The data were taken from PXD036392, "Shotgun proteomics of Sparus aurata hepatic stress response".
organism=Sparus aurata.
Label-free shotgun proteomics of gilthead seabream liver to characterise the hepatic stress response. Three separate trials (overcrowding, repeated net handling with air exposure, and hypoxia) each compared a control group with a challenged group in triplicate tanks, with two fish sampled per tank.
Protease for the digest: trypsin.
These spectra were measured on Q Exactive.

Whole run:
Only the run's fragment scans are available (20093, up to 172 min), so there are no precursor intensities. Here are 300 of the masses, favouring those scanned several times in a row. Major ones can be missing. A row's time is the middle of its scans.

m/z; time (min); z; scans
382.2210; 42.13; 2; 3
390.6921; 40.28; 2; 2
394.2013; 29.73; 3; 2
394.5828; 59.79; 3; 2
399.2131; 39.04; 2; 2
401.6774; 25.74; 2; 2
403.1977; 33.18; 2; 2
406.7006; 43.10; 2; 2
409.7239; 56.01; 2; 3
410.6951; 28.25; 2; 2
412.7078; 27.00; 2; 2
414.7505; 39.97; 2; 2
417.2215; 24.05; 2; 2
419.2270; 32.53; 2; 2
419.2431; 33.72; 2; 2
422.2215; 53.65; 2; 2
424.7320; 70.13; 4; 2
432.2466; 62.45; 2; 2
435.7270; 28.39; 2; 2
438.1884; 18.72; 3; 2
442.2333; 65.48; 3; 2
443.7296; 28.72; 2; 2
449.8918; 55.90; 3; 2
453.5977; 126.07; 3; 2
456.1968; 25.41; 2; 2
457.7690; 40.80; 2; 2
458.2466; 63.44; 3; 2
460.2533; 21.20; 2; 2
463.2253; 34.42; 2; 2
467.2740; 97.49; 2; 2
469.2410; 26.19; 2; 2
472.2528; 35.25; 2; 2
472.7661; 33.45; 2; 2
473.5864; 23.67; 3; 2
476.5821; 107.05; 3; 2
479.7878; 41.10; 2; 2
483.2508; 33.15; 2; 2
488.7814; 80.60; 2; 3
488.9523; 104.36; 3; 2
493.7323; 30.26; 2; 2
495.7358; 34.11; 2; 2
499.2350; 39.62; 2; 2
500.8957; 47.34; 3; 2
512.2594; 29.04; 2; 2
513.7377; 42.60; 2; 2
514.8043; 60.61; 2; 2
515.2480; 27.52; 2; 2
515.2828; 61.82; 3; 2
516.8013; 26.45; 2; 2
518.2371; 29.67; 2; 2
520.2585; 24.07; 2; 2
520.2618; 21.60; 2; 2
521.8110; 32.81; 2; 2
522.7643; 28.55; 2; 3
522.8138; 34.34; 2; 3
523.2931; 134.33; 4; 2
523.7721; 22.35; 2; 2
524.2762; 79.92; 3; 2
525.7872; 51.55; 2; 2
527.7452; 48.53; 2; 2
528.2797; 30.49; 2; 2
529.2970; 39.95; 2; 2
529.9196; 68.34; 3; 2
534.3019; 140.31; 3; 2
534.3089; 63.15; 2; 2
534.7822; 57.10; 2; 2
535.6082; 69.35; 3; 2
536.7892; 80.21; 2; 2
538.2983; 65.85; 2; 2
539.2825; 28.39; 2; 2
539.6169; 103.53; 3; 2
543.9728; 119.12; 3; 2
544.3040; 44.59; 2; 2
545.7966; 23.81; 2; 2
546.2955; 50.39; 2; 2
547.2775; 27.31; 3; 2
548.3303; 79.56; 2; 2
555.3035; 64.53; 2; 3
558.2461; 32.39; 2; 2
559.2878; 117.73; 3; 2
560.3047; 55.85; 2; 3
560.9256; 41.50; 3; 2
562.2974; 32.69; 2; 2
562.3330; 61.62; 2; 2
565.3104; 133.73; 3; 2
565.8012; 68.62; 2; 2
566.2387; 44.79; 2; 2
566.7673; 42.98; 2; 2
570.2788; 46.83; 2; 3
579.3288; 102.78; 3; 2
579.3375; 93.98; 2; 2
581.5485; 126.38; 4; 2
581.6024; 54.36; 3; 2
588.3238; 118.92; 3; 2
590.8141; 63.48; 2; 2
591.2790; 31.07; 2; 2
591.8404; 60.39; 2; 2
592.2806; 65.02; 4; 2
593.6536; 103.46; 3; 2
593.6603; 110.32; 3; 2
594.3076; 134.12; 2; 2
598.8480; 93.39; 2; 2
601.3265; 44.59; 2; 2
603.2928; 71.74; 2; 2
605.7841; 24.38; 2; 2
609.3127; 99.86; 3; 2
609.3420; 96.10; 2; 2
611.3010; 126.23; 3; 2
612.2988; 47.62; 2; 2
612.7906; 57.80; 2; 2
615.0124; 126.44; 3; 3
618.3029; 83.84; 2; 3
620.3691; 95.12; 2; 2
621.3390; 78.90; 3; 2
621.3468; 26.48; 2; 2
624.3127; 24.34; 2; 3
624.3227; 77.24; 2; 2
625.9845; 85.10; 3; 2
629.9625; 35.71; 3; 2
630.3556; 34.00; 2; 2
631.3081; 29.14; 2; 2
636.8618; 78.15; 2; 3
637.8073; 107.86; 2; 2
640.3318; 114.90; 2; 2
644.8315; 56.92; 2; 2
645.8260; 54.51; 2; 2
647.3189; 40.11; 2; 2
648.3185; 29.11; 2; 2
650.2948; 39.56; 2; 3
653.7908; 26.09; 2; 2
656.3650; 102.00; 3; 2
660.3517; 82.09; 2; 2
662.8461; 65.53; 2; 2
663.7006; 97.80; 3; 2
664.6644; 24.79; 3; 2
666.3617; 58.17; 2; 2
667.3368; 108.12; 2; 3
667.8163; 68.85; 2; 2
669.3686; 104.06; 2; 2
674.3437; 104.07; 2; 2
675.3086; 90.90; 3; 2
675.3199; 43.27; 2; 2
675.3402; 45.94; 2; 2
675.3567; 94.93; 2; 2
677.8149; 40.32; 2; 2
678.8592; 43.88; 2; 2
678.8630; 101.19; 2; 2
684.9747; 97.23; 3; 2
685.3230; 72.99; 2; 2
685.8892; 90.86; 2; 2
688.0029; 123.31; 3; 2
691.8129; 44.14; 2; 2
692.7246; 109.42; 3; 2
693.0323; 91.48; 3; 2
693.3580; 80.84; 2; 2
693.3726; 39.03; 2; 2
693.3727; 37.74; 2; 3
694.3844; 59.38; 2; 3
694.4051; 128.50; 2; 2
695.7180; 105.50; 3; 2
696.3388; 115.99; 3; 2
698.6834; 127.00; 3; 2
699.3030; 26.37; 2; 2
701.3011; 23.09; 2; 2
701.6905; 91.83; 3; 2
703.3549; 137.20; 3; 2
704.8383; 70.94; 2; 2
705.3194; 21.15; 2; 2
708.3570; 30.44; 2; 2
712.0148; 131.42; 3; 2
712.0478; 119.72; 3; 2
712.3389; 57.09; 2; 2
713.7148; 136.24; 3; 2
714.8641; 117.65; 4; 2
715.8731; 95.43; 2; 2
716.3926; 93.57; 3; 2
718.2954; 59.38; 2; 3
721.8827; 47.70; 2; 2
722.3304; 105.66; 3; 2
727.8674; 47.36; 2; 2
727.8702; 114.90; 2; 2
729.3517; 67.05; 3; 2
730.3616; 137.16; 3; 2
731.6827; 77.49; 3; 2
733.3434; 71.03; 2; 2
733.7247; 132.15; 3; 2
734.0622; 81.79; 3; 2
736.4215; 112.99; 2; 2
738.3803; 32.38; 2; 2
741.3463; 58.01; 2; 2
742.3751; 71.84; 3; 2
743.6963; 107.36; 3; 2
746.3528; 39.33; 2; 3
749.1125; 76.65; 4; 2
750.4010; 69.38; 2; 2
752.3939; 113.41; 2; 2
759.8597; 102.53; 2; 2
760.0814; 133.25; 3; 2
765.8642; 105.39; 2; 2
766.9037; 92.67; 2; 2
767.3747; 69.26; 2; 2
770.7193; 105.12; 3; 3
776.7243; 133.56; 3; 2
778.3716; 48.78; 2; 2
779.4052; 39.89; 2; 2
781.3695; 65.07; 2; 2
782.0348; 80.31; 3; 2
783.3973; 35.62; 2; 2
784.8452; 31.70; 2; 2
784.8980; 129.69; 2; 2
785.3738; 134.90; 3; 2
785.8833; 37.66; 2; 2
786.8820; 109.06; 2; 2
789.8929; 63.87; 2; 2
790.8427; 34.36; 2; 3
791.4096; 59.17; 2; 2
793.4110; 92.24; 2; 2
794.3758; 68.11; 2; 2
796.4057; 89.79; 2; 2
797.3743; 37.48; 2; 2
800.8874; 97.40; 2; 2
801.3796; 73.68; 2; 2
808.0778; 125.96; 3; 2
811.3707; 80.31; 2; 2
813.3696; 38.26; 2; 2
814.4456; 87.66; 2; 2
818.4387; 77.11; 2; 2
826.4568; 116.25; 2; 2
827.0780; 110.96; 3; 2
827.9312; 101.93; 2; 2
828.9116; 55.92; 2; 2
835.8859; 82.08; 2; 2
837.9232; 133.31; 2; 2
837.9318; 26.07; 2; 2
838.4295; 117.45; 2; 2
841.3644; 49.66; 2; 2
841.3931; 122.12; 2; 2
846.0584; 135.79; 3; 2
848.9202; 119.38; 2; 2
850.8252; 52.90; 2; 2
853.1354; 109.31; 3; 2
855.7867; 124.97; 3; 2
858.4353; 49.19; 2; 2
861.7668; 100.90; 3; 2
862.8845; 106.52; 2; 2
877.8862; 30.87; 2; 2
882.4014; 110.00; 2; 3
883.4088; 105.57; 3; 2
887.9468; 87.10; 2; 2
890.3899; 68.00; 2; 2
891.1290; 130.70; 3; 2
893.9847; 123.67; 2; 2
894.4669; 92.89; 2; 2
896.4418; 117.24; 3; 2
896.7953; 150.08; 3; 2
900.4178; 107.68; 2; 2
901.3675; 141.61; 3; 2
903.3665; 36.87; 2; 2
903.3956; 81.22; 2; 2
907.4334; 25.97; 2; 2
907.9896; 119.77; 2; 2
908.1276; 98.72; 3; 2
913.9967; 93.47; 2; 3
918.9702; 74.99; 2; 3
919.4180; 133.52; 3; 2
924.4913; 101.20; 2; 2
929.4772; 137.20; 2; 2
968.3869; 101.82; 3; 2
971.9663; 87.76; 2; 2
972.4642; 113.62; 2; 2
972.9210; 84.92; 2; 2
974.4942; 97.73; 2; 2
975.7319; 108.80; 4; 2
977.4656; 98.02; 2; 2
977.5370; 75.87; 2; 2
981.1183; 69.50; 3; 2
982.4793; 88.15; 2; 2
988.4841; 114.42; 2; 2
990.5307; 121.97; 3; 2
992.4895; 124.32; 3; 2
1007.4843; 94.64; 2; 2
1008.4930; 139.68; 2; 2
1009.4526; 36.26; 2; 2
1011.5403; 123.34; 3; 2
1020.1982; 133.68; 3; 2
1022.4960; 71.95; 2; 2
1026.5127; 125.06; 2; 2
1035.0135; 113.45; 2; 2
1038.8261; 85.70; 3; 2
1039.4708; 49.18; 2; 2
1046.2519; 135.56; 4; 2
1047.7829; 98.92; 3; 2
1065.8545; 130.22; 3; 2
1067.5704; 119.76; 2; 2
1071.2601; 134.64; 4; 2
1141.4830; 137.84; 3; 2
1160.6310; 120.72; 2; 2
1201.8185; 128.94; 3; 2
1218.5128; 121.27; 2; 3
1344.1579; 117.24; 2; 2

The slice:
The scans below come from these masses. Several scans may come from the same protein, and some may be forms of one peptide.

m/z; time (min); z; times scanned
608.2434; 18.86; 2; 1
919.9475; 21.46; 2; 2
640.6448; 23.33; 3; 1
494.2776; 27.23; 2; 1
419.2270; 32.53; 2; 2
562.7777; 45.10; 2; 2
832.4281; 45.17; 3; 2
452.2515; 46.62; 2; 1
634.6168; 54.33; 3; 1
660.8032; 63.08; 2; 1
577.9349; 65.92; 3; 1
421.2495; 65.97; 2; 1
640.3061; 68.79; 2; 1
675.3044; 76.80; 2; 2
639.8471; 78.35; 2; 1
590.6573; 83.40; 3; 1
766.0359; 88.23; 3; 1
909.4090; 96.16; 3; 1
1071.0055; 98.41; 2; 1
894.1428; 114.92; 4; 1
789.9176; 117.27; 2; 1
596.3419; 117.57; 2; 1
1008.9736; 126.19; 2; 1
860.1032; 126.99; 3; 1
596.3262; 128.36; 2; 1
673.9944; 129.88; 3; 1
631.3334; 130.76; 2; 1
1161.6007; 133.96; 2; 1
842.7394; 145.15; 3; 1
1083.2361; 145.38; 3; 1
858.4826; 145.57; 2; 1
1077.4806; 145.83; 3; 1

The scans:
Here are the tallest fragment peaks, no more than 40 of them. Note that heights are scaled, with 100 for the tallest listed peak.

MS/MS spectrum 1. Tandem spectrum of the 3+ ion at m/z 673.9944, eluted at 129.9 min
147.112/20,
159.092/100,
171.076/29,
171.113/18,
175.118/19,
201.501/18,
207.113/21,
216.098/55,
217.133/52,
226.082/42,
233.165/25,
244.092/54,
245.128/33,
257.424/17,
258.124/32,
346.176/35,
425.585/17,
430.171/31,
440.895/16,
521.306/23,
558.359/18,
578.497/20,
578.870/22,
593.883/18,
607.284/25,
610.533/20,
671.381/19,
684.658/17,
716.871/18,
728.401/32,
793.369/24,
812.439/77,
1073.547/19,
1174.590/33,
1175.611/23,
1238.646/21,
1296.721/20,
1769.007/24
Hits: {"NEWATPFTFNPGHFLNK": "90%"}
Ions assigned: 147.112 is y1; 159.092 is imm(W); 216.098 is a2; 217.133 is internal-PF-CO; 226.082 is b2-H2O; 244.092 is b2; 245.128 is internal-PF; 258.124 is internal-WA; 346.176 is internal-TPF; 430.171 is b3; 521.306 is y4; 607.284 is internal-PFTFN; 812.439 is y7; 1073.547 is y9; 1174.590 is y10

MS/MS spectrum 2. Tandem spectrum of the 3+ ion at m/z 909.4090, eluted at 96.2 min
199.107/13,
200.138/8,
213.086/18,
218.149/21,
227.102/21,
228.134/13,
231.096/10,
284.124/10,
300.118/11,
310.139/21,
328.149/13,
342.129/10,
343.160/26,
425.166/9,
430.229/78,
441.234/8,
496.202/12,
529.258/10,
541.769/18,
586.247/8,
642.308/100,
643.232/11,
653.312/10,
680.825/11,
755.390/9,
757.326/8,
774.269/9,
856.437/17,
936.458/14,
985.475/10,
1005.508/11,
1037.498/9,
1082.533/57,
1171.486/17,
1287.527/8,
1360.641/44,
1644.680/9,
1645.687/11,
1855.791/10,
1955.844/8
Hits: {"INDPSDTKPEDWDMPETIPDPDAK": "90%"}
Ions assigned: 199.107 is internal-PE-CO; 200.138 is a2; 213.086 is internal-DP; 218.149 is y2; 227.102 is internal-PE; 228.134 is b2; 231.096 is internal-ET; 284.124 is internal-PDA; 300.118 is internal-DPS; 310.139 is internal-PDP; 328.149 is internal-PET; 342.129 is internal-PED; 343.160 is b3; 425.166 is internal-PDPD; 430.229 is y4; 441.234 is internal-PETI; 496.202 is internal-PDPDA; 529.258 is internal-PSDTK; 541.769 is y10^2; 642.308 is y6; 643.232 is internal-PEDWD; 653.312 is internal-PETIPD; 755.390 is y7; 757.326 is b13^2; 774.269 is internal-PEDWDM; 856.437 is y8; 985.475 is y9; 1082.533 is y10; 1644.680 is b14; 1645.687 is b14+i; 1855.791 is y16

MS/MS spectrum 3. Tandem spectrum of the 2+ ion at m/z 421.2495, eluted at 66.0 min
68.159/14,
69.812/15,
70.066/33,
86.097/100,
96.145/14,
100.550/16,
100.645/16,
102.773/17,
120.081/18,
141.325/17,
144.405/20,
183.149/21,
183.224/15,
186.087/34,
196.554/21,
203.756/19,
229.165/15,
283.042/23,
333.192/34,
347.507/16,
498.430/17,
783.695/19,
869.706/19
Hits: {"ANIPIWK": "85%", "something else": "15%"}
Ions assigned: 70.066 is imm(P); 86.097 is imm(L/I); 186.087 is b2; 333.192 is y2

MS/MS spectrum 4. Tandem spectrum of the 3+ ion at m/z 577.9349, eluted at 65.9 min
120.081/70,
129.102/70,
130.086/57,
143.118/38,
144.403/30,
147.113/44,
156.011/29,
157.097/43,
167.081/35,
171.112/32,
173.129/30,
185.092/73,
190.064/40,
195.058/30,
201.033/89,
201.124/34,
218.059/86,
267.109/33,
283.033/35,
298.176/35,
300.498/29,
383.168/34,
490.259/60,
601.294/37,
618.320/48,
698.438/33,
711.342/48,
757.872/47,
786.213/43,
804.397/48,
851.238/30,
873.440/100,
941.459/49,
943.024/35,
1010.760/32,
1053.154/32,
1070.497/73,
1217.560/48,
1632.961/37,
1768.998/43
Hits: {"GC(+57.02)PSLFEHWQSQQK": "99%"}
Ions assigned: 120.081 is imm(F); 129.102 is y1-H2O; 130.086 is y1-NH3; 147.113 is y1; 190.064 is a2; 218.059 is b2; 298.176 is internal-PSL; 490.259 is y4; 601.294 is y5-NH3; 618.320 is y5; 711.342 is internal-PSLFEH; 757.872 is y12^2; 804.397 is y6; 941.459 is y7; 1070.497 is y8; 1217.560 is y9

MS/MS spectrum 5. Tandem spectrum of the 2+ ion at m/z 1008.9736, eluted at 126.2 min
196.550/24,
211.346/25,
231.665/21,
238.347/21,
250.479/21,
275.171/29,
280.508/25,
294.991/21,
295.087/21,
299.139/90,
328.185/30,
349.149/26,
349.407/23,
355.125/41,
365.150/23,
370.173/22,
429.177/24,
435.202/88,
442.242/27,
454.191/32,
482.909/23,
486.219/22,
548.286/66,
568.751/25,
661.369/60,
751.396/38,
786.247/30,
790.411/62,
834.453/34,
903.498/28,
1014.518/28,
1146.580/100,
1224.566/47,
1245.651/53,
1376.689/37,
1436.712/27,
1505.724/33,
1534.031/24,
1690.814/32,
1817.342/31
Hits: {"YYGGAEMVDQIELLC(+57.02)QK": "99%"}
Ions assigned: 275.171 is y2; 299.139 is a2; 349.149 is internal-YGGA; 435.202 is y3; 486.219 is internal-DQIE; 548.286 is y4; 661.369 is y5; 790.411 is y6; 903.498 is y7; 1146.580 is y9; 1245.651 is y10; 1376.689 is y11; 1505.724 is y12; 1690.814 is y15

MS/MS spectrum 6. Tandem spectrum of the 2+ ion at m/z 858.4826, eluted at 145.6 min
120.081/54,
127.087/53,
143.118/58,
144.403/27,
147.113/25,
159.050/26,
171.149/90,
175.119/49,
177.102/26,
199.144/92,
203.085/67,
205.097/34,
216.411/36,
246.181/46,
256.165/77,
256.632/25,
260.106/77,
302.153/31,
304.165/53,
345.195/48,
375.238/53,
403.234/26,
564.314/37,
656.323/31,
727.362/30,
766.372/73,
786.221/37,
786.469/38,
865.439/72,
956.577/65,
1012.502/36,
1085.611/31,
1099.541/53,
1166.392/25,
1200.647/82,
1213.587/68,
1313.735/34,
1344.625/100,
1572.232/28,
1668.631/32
Hits: {"VVGFIDEGIQIALDVK": "99%"}
Ions assigned: 120.081 is imm(F); 147.113 is y1; 171.149 is a2; 199.144 is b2; 246.181 is y2; 256.165 is b3; 304.165 is internal-VGF; 375.238 is a4; 403.234 is b4; 786.469 is y7; 956.577 is y9; 1085.611 is y10; 1200.647 is y11; 1313.735 is y12
Probably mixed in: AMGIMNSFVSDIFER/2 at m/z 858.91, with 175.119 is y1; 203.085 is b2; 260.106 is b3; 564.314 is y4; 766.372 is y6; 865.439 is y7; 1099.541 is y9; 1213.587 is y10; 1344.625 is y11

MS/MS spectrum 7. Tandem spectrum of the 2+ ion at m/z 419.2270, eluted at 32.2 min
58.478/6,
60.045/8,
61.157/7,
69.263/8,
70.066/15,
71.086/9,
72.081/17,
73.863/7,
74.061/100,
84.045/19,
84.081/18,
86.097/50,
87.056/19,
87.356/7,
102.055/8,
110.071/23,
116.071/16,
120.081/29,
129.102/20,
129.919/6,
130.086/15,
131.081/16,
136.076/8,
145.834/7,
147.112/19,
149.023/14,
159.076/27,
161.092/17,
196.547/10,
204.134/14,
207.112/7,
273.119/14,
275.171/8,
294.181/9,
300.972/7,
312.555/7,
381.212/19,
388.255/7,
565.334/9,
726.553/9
Hits: {"TGNLASFK": "99%"}
Ions assigned: 60.045 is imm(S); 74.061 is a1; 84.081 is imm(K-NH3); 86.097 is imm(L/I); 87.056 is imm(N); 120.081 is imm(F); 129.102 is y1-H2O; 130.086 is y1-NH3; 131.081 is a2; 147.112 is y1; 159.076 is b2; 273.119 is b3; 294.181 is y2; 381.212 is y3; 565.334 is y5

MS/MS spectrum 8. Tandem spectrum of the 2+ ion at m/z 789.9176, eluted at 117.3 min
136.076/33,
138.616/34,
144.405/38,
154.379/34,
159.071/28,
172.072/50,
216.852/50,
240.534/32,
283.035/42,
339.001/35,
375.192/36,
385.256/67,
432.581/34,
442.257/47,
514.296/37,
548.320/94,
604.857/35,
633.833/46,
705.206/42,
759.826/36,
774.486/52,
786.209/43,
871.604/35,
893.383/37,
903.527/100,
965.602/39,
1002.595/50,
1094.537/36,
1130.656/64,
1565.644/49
Hits: {"GNYNGAVELLYPLR": "99%"}
Ions assigned: 136.076 is imm(Y); 172.072 is b2; 385.256 is y3; 548.320 is y4; 774.486 is y6; 903.527 is y7; 1002.595 is y8; 1130.656 is y10

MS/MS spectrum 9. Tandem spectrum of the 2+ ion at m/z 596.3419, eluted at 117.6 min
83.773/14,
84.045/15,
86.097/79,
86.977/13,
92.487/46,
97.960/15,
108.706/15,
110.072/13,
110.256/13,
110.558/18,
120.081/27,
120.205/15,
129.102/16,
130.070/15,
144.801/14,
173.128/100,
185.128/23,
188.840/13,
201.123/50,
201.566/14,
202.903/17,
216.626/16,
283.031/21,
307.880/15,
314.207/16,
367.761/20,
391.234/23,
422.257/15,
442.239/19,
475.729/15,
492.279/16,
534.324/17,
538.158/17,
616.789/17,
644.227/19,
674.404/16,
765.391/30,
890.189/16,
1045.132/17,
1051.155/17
Hits: {"TVLIWSTPFK": "99%"}
Ions assigned: 86.097 is imm(L/I); 120.081 is imm(F); 129.102 is y1-H2O; 173.128 is a2; 201.123 is b2; 314.207 is b3; 391.234 is y3; 492.279 is y4; 765.391 is y6

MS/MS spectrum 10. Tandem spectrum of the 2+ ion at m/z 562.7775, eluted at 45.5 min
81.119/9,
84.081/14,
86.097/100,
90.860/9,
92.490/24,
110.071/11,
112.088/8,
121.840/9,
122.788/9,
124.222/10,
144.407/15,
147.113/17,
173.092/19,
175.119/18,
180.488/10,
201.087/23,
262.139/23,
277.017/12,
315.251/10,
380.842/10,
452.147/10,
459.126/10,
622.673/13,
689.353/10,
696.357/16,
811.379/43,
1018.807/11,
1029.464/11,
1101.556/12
Hits: {"EAIDGTYIDK": "99%"}
Ions assigned: 84.081 is imm(K-NH3); 86.097 is imm(L/I); 147.113 is y1; 173.092 is a2; 201.087 is b2; 262.139 is y2; 696.357 is y6; 811.379 is y7

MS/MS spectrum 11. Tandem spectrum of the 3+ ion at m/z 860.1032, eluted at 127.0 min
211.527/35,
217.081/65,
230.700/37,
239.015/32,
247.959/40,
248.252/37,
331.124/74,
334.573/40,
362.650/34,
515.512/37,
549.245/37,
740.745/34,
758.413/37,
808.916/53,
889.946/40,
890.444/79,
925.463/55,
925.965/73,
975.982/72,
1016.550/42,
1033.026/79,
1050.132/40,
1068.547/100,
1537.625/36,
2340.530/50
Hits: {"SENIALTAYSPFGSPERPPELFR": "90%"}
Ions assigned: 217.081 is b2; 331.124 is b3; 758.413 is y6; 889.946 is y15^2; 890.444 is y15^2+i; 925.463 is y16^2; 925.965 is y16^2+i; 975.982 is y17^2

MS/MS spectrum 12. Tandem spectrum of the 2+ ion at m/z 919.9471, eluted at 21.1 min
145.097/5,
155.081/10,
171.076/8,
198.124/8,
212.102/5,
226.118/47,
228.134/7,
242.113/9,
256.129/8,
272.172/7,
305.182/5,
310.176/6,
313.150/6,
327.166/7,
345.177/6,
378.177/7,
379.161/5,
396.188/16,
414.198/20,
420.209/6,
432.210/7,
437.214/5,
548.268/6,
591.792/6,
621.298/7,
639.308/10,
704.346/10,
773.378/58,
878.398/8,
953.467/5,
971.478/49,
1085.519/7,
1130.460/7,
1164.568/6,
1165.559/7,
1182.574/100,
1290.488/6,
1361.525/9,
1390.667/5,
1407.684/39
Hits: {"ATATSPQPNPTPQQN(+0.98)GTK": "98%"}
Ions assigned: 145.097 is a2; 155.081 is b2-H2O; 212.102 is internal-PN; 226.118 is b3-H2O; 305.182 is y3; 313.150 is internal-SPQ; 327.166 is b4-H2O; 345.177 is b4; 414.198 is b5-H2O; 420.209 is y4; 432.210 is b5; 437.214 is internal-PQPN; 548.268 is y5; 591.792 is y11^2; 639.308 is b7-H2O; 704.346 is y13^2; 773.378 is y7; 953.467 is y9-H2O; 971.478 is y9; 1085.519 is y10; 1164.568 is y11-H2O; 1182.574 is y11; 1390.667 is y13-NH3; 1407.684 is y13

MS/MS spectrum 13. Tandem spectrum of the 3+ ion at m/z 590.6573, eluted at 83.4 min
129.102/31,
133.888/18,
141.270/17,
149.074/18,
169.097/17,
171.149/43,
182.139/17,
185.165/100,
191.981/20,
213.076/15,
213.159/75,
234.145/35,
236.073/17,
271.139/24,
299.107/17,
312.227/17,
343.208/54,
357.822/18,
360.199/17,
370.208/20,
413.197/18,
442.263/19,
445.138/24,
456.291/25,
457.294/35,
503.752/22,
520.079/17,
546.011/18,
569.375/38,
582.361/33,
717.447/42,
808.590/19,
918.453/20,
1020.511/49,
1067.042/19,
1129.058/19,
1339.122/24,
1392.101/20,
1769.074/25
Hits: {"VLVVGNPANTNC(+57.02)LIASK": "90%"}
Ions assigned: 129.102 is y1-H2O; 185.165 is a2; 213.159 is b2; 234.145 is y2; 271.139 is internal-VGN; 312.227 is b3; 370.208 is internal-VVGN; 582.361 is b6; 1020.511 is y9

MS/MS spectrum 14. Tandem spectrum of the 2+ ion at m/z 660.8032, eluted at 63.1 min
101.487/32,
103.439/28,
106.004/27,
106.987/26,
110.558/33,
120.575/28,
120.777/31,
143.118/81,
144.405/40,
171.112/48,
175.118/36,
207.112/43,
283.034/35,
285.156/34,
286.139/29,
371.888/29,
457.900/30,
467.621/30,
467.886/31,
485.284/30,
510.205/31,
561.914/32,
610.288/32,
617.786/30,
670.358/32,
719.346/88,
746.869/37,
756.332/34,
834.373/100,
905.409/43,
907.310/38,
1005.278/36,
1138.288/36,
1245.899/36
Hits: {"AVNMADGWETAR": "99%"}
Ions assigned: 143.118 is a2; 171.112 is b2; 175.118 is y1; 285.156 is b3; 719.346 is y6; 834.373 is y7; 905.409 is y8

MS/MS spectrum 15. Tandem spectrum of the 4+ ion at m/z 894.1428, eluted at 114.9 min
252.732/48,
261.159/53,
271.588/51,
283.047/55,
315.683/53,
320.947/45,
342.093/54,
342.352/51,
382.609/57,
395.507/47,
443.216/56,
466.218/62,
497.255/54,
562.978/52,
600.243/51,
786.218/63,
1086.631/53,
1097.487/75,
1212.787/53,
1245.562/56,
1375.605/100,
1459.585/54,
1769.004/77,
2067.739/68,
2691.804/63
Hits: {"IFPSDVDQNNMHGDSQYHIMFGPDIC(+57.02)GYSTK": "60%", "something else": "40%"}
Ions assigned: 261.159 is b2; 1097.487 is y10; 1375.605 is y12

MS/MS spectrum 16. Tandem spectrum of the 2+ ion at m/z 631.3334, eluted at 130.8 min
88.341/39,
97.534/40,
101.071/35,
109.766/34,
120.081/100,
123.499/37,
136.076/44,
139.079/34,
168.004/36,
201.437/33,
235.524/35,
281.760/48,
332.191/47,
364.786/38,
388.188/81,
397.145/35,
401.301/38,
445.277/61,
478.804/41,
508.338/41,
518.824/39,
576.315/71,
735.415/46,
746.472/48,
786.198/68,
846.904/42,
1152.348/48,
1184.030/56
Hits: {"(-17.03)-QYIAQVMLNAK": "90%"}
Ions assigned: 101.071 is imm(Q); 136.076 is imm(Y); 332.191 is y3; 388.188 is b3; 445.277 is y4; 576.315 is y5

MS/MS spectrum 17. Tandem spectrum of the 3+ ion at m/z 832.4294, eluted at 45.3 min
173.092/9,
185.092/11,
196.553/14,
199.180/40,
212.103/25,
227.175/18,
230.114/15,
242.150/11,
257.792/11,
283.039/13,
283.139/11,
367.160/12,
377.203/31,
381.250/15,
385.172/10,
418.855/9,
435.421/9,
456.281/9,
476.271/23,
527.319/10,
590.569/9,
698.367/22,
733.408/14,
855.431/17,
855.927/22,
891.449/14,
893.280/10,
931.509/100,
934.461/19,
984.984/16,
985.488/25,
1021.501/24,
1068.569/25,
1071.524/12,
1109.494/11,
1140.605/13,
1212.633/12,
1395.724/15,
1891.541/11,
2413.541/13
Hits: {"LLQTATSAAQDGQAAHPTGTVVTEK": "90%"}
Ions assigned: 173.092 is internal-TA; 199.180 is a2; 212.103 is internal-QT-H2O; 227.175 is b2; 230.114 is internal-QT; 242.150 is internal-LQ; 377.203 is y3; 456.281 is b4; 476.271 is y4; 527.319 is b5; 698.367 is y14^2; 733.408 is y7; 855.431 is y17^2; 855.927 is y17^2+i; 931.509 is y9; 934.461 is y19^2; 984.984 is y20^2; 985.488 is y20^2+i; 1068.569 is y10; 1395.724 is y14

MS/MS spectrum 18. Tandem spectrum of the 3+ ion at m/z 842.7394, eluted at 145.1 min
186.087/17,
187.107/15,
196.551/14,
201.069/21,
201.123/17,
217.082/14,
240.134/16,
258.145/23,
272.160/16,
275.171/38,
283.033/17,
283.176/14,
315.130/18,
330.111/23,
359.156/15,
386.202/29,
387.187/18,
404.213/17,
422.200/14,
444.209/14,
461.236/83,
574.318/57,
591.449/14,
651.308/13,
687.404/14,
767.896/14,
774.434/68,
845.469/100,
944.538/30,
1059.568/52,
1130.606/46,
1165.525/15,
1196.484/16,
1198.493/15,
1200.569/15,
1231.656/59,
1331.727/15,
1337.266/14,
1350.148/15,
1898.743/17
Hits: {"MSESFTEQAGQVTADVASLLGEQK": "99%"}
Ions assigned: 186.087 is internal-GQ; 201.069 is b2-H2O; 201.123 is internal-VT; 217.082 is internal-SE; 258.145 is y2-NH3; 272.160 is internal-VTA; 275.171 is y2; 315.130 is internal-GEQ; 330.111 is b3-H2O; 359.156 is internal-TEQ; 386.202 is y3-H2O; 387.187 is y3-NH3; 404.213 is y3; 444.209 is y4-NH3; 461.236 is y4; 574.318 is y5; 687.404 is y6; 774.434 is y7; 845.469 is y8; 944.538 is y9; 1059.568 is y10; 1130.606 is y11; 1196.484 is b11; 1231.656 is y12

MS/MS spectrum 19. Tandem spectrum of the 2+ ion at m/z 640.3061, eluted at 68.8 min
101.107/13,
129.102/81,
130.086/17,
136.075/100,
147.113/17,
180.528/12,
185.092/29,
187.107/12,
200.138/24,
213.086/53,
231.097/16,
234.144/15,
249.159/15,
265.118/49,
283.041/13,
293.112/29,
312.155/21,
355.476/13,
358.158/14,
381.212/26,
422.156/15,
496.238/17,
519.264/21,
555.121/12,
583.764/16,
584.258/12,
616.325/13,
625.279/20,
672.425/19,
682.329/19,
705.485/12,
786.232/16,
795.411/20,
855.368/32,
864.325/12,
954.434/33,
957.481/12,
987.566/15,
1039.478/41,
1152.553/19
Hits: {"LPDVTEEDFSK": "99%"}
Ions assigned: 101.107 is imm(K); 129.102 is y1-H2O; 130.086 is y1-NH3; 147.113 is y1; 234.144 is y2; 312.155 is internal-PDV; 381.212 is y3; 496.238 is y4; 583.764 is y10^2; 625.279 is y5; 855.368 is y7; 954.434 is y8
Probably mixed in: KLDELYGTWR/2 at m/z 640.84, with 519.264 is y4; 682.329 is y5; 795.411 is y6; 1039.478 is y8

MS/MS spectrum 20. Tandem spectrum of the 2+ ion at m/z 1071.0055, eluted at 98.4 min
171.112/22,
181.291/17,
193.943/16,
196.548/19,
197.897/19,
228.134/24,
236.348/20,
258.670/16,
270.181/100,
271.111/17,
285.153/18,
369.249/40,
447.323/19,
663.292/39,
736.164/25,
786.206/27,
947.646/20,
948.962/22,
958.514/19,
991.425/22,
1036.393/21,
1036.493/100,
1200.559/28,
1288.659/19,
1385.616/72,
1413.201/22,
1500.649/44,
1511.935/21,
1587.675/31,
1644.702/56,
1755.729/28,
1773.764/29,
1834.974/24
Hits: {"GLVVQGSNGEYPYLTEEER at M+1": "80%", "something else": "20%"}
Ions assigned: 171.112 is b2; 270.181 is b3; 285.153 is internal-VQG; 369.249 is b4; 663.292 is y5; 1036.493 is y8; 1385.616 is y11

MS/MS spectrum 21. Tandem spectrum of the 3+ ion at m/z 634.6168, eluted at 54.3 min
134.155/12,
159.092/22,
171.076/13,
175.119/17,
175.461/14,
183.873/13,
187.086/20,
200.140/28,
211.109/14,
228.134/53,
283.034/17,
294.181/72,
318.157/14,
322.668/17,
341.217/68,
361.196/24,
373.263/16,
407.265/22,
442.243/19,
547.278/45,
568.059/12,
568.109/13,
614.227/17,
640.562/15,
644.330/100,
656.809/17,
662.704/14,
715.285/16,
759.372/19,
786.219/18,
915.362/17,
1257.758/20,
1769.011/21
Hits: {"AGSC(+57.02)THTAEQTNPWWR": "90%"}
Ions assigned: 159.092 is imm(W); 175.119 is y1; 322.668 is y4^2; 361.196 is y2; 547.278 is y3; 644.330 is y4; 715.285 is b7; 915.362 is b9

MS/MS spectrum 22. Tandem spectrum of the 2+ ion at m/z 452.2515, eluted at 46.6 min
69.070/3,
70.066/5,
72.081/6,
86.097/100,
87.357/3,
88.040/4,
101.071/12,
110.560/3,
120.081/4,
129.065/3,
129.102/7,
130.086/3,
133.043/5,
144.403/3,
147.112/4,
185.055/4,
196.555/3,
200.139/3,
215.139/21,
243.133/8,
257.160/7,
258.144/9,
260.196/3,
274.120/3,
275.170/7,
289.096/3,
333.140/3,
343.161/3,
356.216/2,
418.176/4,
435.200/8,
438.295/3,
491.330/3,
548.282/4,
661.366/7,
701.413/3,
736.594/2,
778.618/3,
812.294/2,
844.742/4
Against scan 5, the neutral mass is about 1113.44 Da lighter. Recurring here: that scan's y2, y3, y4 and y5.
Hits: {"IELLC(+57.02)QK": "99%"}
Ions assigned: 86.097 is imm(L/I); 101.071 is imm(Q); 129.102 is y1-H2O; 130.086 is y1-NH3; 133.043 is imm(C(cam)); 147.112 is y1; 215.139 is a2; 243.133 is b2; 257.160 is y2-H2O; 258.144 is y2-NH3; 274.120 is internal-LC(+57.02); 275.170 is y2; 289.096 is internal-C(+57.02)Q; 356.216 is b3; 418.176 is y3-NH3; 435.200 is y3; 548.282 is y4; 661.366 is y5

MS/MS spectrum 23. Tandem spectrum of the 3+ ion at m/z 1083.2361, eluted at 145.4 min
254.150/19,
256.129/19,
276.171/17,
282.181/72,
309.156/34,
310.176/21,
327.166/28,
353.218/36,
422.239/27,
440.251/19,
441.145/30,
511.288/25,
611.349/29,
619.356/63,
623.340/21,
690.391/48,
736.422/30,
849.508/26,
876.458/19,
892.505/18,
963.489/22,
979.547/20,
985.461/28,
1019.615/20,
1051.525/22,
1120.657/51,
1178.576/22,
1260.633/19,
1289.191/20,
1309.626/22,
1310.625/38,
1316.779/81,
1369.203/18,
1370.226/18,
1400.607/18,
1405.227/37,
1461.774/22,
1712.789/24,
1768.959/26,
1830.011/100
Hits: {"SAPALAC(+57.02)GNAMVFKPSPMTPVTAVILAEIYK": "90%"}
Ions assigned: 256.129 is b3; 276.171 is internal-FK; 282.181 is internal-PAL; 309.156 is b4-H2O; 310.176 is y2; 327.166 is b4; 353.218 is internal-APAL; 422.239 is b5-H2O; 440.251 is b5; 511.288 is b6; 623.340 is y5; 736.422 is y6; 849.508 is y7; 979.547 is y18^2; 1019.615 is y9; 1120.657 is y10; 1289.191 is y24^2; 1316.779 is y12; 1369.203 is y25^2; 1830.011 is y17

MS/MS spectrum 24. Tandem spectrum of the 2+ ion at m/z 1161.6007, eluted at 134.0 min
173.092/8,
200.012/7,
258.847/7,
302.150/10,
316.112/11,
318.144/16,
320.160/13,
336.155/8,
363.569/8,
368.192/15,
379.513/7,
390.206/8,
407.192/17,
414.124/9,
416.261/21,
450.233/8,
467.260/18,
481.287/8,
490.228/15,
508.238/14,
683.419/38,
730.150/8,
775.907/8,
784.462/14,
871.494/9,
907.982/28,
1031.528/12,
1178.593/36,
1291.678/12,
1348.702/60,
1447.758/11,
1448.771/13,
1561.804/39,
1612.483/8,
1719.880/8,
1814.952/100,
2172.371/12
Hits: {"STFATPGVNVGLFC(+57.02)STPAVAIGR": "99%"}
Ions assigned: 173.092 is internal-AT; 302.150 is internal-TFA-H2O; 318.144 is b3-H2O; 320.160 is internal-TFA; 336.155 is b3; 368.192 is internal-PGVN; 407.192 is b4; 416.261 is y4; 467.260 is internal-PGVNV; 490.228 is b5-H2O; 508.238 is b5; 683.419 is y7; 784.462 is y8; 871.494 is y9; 907.982 is y18^2; 1031.528 is b11; 1178.593 is y11; 1291.678 is b13; 1348.702 is y13; 1447.758 is y14; 1448.771 is y14+i; 1561.804 is y15; 1814.952 is y18

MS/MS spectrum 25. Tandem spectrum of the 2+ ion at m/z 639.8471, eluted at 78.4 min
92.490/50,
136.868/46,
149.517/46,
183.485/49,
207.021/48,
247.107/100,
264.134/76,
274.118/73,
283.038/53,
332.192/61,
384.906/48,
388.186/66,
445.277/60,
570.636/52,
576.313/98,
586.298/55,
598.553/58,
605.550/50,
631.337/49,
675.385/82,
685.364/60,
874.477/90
Relative to scan 16, the neutral mass is about 17.03 Da heavier. Recurring here: scan 16's y3, y4 and y5.
Hits: {"QYIAQVMLNAK": "99%"}
Ions assigned: 264.134 is a2; 274.118 is b2-H2O; 332.192 is y3; 388.186 is b3-NH3; 445.277 is y4; 576.313 is y5; 586.298 is b5-H2O; 631.337 is prec-NH3^2; 675.385 is y6; 685.364 is b6-H2O; 874.477 is y8

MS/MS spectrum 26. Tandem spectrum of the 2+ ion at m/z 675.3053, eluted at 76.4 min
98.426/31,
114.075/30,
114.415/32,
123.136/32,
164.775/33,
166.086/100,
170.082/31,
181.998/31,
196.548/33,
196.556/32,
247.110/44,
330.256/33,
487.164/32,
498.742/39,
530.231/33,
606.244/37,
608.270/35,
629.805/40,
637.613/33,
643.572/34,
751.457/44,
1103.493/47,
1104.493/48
Hits: {"VM(+15.99)YSSFDDLTR": "60%", "something else": "40%"}
Ions assigned: 247.110 is b2; 1103.493 is y9; 1104.493 is y9+i

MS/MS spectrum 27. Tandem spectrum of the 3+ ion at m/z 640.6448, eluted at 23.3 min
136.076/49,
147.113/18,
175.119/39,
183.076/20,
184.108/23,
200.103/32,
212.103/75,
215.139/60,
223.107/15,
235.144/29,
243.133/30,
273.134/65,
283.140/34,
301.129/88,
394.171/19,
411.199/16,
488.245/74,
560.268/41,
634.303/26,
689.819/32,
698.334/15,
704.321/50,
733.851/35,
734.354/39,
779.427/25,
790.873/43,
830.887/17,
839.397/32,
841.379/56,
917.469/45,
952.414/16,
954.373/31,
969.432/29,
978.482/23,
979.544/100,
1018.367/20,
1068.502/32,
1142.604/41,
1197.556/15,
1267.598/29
Hits: {"LEPNAQAQVQHTDSPER": "99%"}
Ions assigned: 175.119 is y1; 184.108 is internal-PN-CO; 200.103 is internal-AQ; 212.103 is internal-PN; 215.139 is a2; 243.133 is b2; 283.140 is internal-PNA; 411.199 is internal-PNAQ; 488.245 is y4; 634.303 is y11^2; 689.819 is y12-NH3^2; 698.334 is y12^2; 704.321 is y6; 733.851 is y13^2; 734.354 is y13^2+i; 790.873 is y14^2; 830.887 is y15-NH3^2; 839.397 is y15^2; 841.379 is y7; 952.414 is y8-NH3; 969.432 is y8; 1068.502 is y9; 1267.598 is y11

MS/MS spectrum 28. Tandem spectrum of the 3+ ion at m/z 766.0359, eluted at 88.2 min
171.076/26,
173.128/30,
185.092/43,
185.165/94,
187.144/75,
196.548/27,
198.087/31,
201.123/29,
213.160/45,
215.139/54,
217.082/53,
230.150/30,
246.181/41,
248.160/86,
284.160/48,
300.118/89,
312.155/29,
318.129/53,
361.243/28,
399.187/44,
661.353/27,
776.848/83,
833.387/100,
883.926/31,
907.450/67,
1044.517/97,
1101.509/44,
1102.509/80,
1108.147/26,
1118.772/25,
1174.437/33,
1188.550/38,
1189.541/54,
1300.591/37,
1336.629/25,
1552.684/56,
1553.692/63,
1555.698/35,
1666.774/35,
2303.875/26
Hits: {"LTDTTVIGC(+57.02)SGFHGDC(+57.02)LTLTK": "90%"}
Ions assigned: 187.144 is a2; 215.139 is b2; 230.150 is y2-H2O; 248.160 is y2; 300.118 is internal-TDT-H2O; 312.155 is b3-H2O; 318.129 is internal-TDT; 361.243 is y3; 776.848 is y14^2; 833.387 is y15^2; 907.450 is y8; 1044.517 is y9; 1552.684 is y14; 1553.692 is y14+i

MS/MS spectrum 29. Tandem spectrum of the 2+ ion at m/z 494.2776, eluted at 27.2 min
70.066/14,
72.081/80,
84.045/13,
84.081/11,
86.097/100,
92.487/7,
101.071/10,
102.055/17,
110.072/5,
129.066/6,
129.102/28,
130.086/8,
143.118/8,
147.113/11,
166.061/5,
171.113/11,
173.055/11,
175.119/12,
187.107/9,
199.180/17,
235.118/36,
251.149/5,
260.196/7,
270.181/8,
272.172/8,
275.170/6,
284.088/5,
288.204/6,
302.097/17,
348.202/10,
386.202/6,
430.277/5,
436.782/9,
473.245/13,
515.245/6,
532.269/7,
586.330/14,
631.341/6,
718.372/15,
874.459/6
Hits: {"LGVSVQEQK": "99%"}
Ions assigned: 72.081 is imm(V); 84.045 is imm(E-H2O); 84.081 is imm(K-NH3); 86.097 is imm(L/I); 101.071 is imm(Q); 102.055 is imm(E); 129.102 is y1-H2O; 130.086 is y1-NH3; 143.118 is a2; 147.113 is y1; 171.113 is b2; 187.107 is internal-VS; 270.181 is b3; 275.170 is y2; 386.202 is y3-H2O; 515.245 is y4-NH3; 532.269 is y4; 631.341 is y5; 718.372 is y6; 874.459 is y8

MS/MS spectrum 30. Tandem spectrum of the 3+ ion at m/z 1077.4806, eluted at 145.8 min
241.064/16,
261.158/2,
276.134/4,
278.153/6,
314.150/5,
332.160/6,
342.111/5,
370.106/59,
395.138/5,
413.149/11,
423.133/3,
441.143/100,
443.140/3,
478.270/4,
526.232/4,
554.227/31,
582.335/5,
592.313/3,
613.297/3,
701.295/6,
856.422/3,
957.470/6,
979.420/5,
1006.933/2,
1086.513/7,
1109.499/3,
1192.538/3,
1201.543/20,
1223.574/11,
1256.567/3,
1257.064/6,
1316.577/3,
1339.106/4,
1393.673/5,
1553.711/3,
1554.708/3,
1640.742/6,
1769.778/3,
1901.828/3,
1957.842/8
Hits: {"C(+39.99)PEALFQPSFLGMESC(+57.02)GIHETTYNSIMK": "75%", "something else": "25%"}
Ions assigned: 241.064 is b2; 261.158 is internal-LF; 276.134 is internal-FQ; 278.153 is y2; 314.150 is internal-PSF-H2O; 332.160 is internal-PSF; 342.111 is a3; 370.106 is b3; 413.149 is a4; 423.133 is b4-H2O; 441.143 is b4; 478.270 is y4; 526.232 is a5; 554.227 is b5; 592.313 is y5; 701.295 is b6; 856.422 is y7; 957.470 is y8; 979.420 is y17^2; 1086.513 is y9; 1109.499 is y19^2; 1192.538 is y21-H2O^2; 1201.543 is y21^2; 1223.574 is y10; 1256.567 is b11-NH3; 1257.064 is y22-NH3^2; 1339.106 is y23^2; 1393.673 is y12; 1553.711 is y13; 1554.708 is y13+i; 1640.742 is y14; 1769.778 is y15; 1957.842 is y17

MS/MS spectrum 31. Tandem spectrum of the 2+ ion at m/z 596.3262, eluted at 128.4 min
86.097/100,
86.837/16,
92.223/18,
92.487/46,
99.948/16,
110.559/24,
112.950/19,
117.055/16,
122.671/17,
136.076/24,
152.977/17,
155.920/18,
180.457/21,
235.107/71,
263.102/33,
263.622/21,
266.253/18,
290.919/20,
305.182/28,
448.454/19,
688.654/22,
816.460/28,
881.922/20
Hits: {"DFLPMVALASK": "90%"}
Ions assigned: 86.097 is imm(L/I); 235.107 is a2; 263.102 is b2; 305.182 is y3; 816.460 is y8

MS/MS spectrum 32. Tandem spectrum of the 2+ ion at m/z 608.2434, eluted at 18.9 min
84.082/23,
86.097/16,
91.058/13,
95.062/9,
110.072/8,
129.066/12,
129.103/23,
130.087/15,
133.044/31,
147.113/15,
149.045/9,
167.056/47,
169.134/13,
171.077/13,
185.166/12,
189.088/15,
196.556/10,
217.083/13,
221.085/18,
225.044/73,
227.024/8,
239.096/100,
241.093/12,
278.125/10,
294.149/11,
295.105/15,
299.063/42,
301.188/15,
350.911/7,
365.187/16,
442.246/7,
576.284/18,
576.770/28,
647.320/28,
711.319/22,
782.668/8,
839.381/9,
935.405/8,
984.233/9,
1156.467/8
Hits: {"TDC(+57.02)QSC(+57.02)VAM(+15.99)K": "90%"}
Ions assigned: 84.082 is imm(K-NH3); 129.103 is y1-H2O; 130.087 is y1-NH3; 133.044 is imm(C(cam)); 147.113 is y1; 189.088 is a2; 217.083 is b2; 294.149 is y2; 301.188 is y3-CH4SO; 365.187 is y3; 647.320 is y6-CH4SO; 711.319 is y6; 839.381 is y7; 935.405 is y8-CH4SO

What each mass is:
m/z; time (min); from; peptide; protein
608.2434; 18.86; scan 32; TDC(+57.02)QSC(+57.02)VAM(+15.99)K; PLXNB2
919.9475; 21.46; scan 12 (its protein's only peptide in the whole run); ATATSPQPNPTPQQN(+0.98)GTK; tomm34 (rests on one peptide)
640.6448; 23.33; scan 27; LEPNAQAQVQHTDSPER; AP2A1
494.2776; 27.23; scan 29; LGVSVQEQK; ISG15 ubiquitin like modifier (A0A671XAJ7)
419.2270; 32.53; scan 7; TGNLASFK; SHMT2
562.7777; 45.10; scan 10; EAIDGTYIDK; RPS11
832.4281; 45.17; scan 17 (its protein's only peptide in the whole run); LLQTATSAAQDGQAAHPTGTVVTEK; STAT3 (rests on one peptide)
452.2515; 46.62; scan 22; IELLC(+57.02)QK; SHMT2
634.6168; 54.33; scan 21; AGSC(+57.02)THTAEQTNPWWR; F-lectin (A0A190KRF1)
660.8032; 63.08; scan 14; AVNMADGWETAR; Allantoate amidinohydrolase (S4W3N7)
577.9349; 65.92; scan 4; GC(+57.02)PSLFEHWQSQQK; MTTP
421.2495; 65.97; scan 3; ANIPIWK; Molybdenum cofactor synthesis 2 (A0A671VMX2)
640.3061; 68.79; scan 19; LPDVTEEDFSK; KHK
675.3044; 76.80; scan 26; VM(+15.99)YSSFDDLTR (uncertain); UGT1A1, if the peptide is right
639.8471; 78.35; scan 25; QYIAQVMLNAK; SHMT2
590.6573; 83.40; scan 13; VLVVGNPANTNC(+57.02)LIASK; MDH1
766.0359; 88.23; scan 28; LTDTTVIGC(+57.02)SGFHGDC(+57.02)LTLTK; PSMB1
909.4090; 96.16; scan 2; INDPSDTKPEDWDMPETIPDPDAK; Calreticulin (A0A671Y4D4)
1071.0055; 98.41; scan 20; GLVVQGSNGEYPYLTEEER at M+1 (uncertain); HOGA1, if the peptide is right
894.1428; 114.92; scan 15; IFPSDVDQNNMHGDSQYHIMFGPDIC(+57.02)GYSTK (uncertain); Calreticulin (A0A671Y4D4), if the peptide is right
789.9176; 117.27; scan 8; GNYNGAVELLYPLR; TTC38
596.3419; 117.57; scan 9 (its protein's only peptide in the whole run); TVLIWSTPFK; Transmembrane 4 L six family member 21a (A0A671YKA4) (rests on one peptide)
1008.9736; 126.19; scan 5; YYGGAEMVDQIELLC(+57.02)QK; a variant or close relative of SHMT2
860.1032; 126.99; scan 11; SENIALTAYSPFGSPERPPELFR; alcohol dehydrogenase (NADP(+)) (A0A671UPM2)
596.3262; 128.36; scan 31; DFLPMVALASK; DPYD
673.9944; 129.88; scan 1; NEWATPFTFNPGHFLNK; Cytochrome P450, family 2, subfamily P, polypeptide 6 (A0A671V956)
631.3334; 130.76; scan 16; (-17.03)-QYIAQVMLNAK; SHMT2
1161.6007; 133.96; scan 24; STFATPGVNVGLFC(+57.02)STPAVAIGR; ECHDC3
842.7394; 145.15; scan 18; MSESFTEQAGQVTADVASLLGEQK; QDPR
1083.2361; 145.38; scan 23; SAPALAC(+57.02)GNAMVFKPSPMTPVTAVILAEIYK; ALDH9A1
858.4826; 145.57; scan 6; VVGFIDEGIQIALDVK; SHMT2
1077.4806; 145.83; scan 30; C(+39.99)PEALFQPSFLGMESC(+57.02)GIHETTYNSIMK (uncertain); actb2, if the peptide is right

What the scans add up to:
- Scans 5, 6, 7, 16, 22 and 25: 5 peptides of Serine hydroxymethyltransferase (SHMT2, A0A671VP96) or of its close relatives.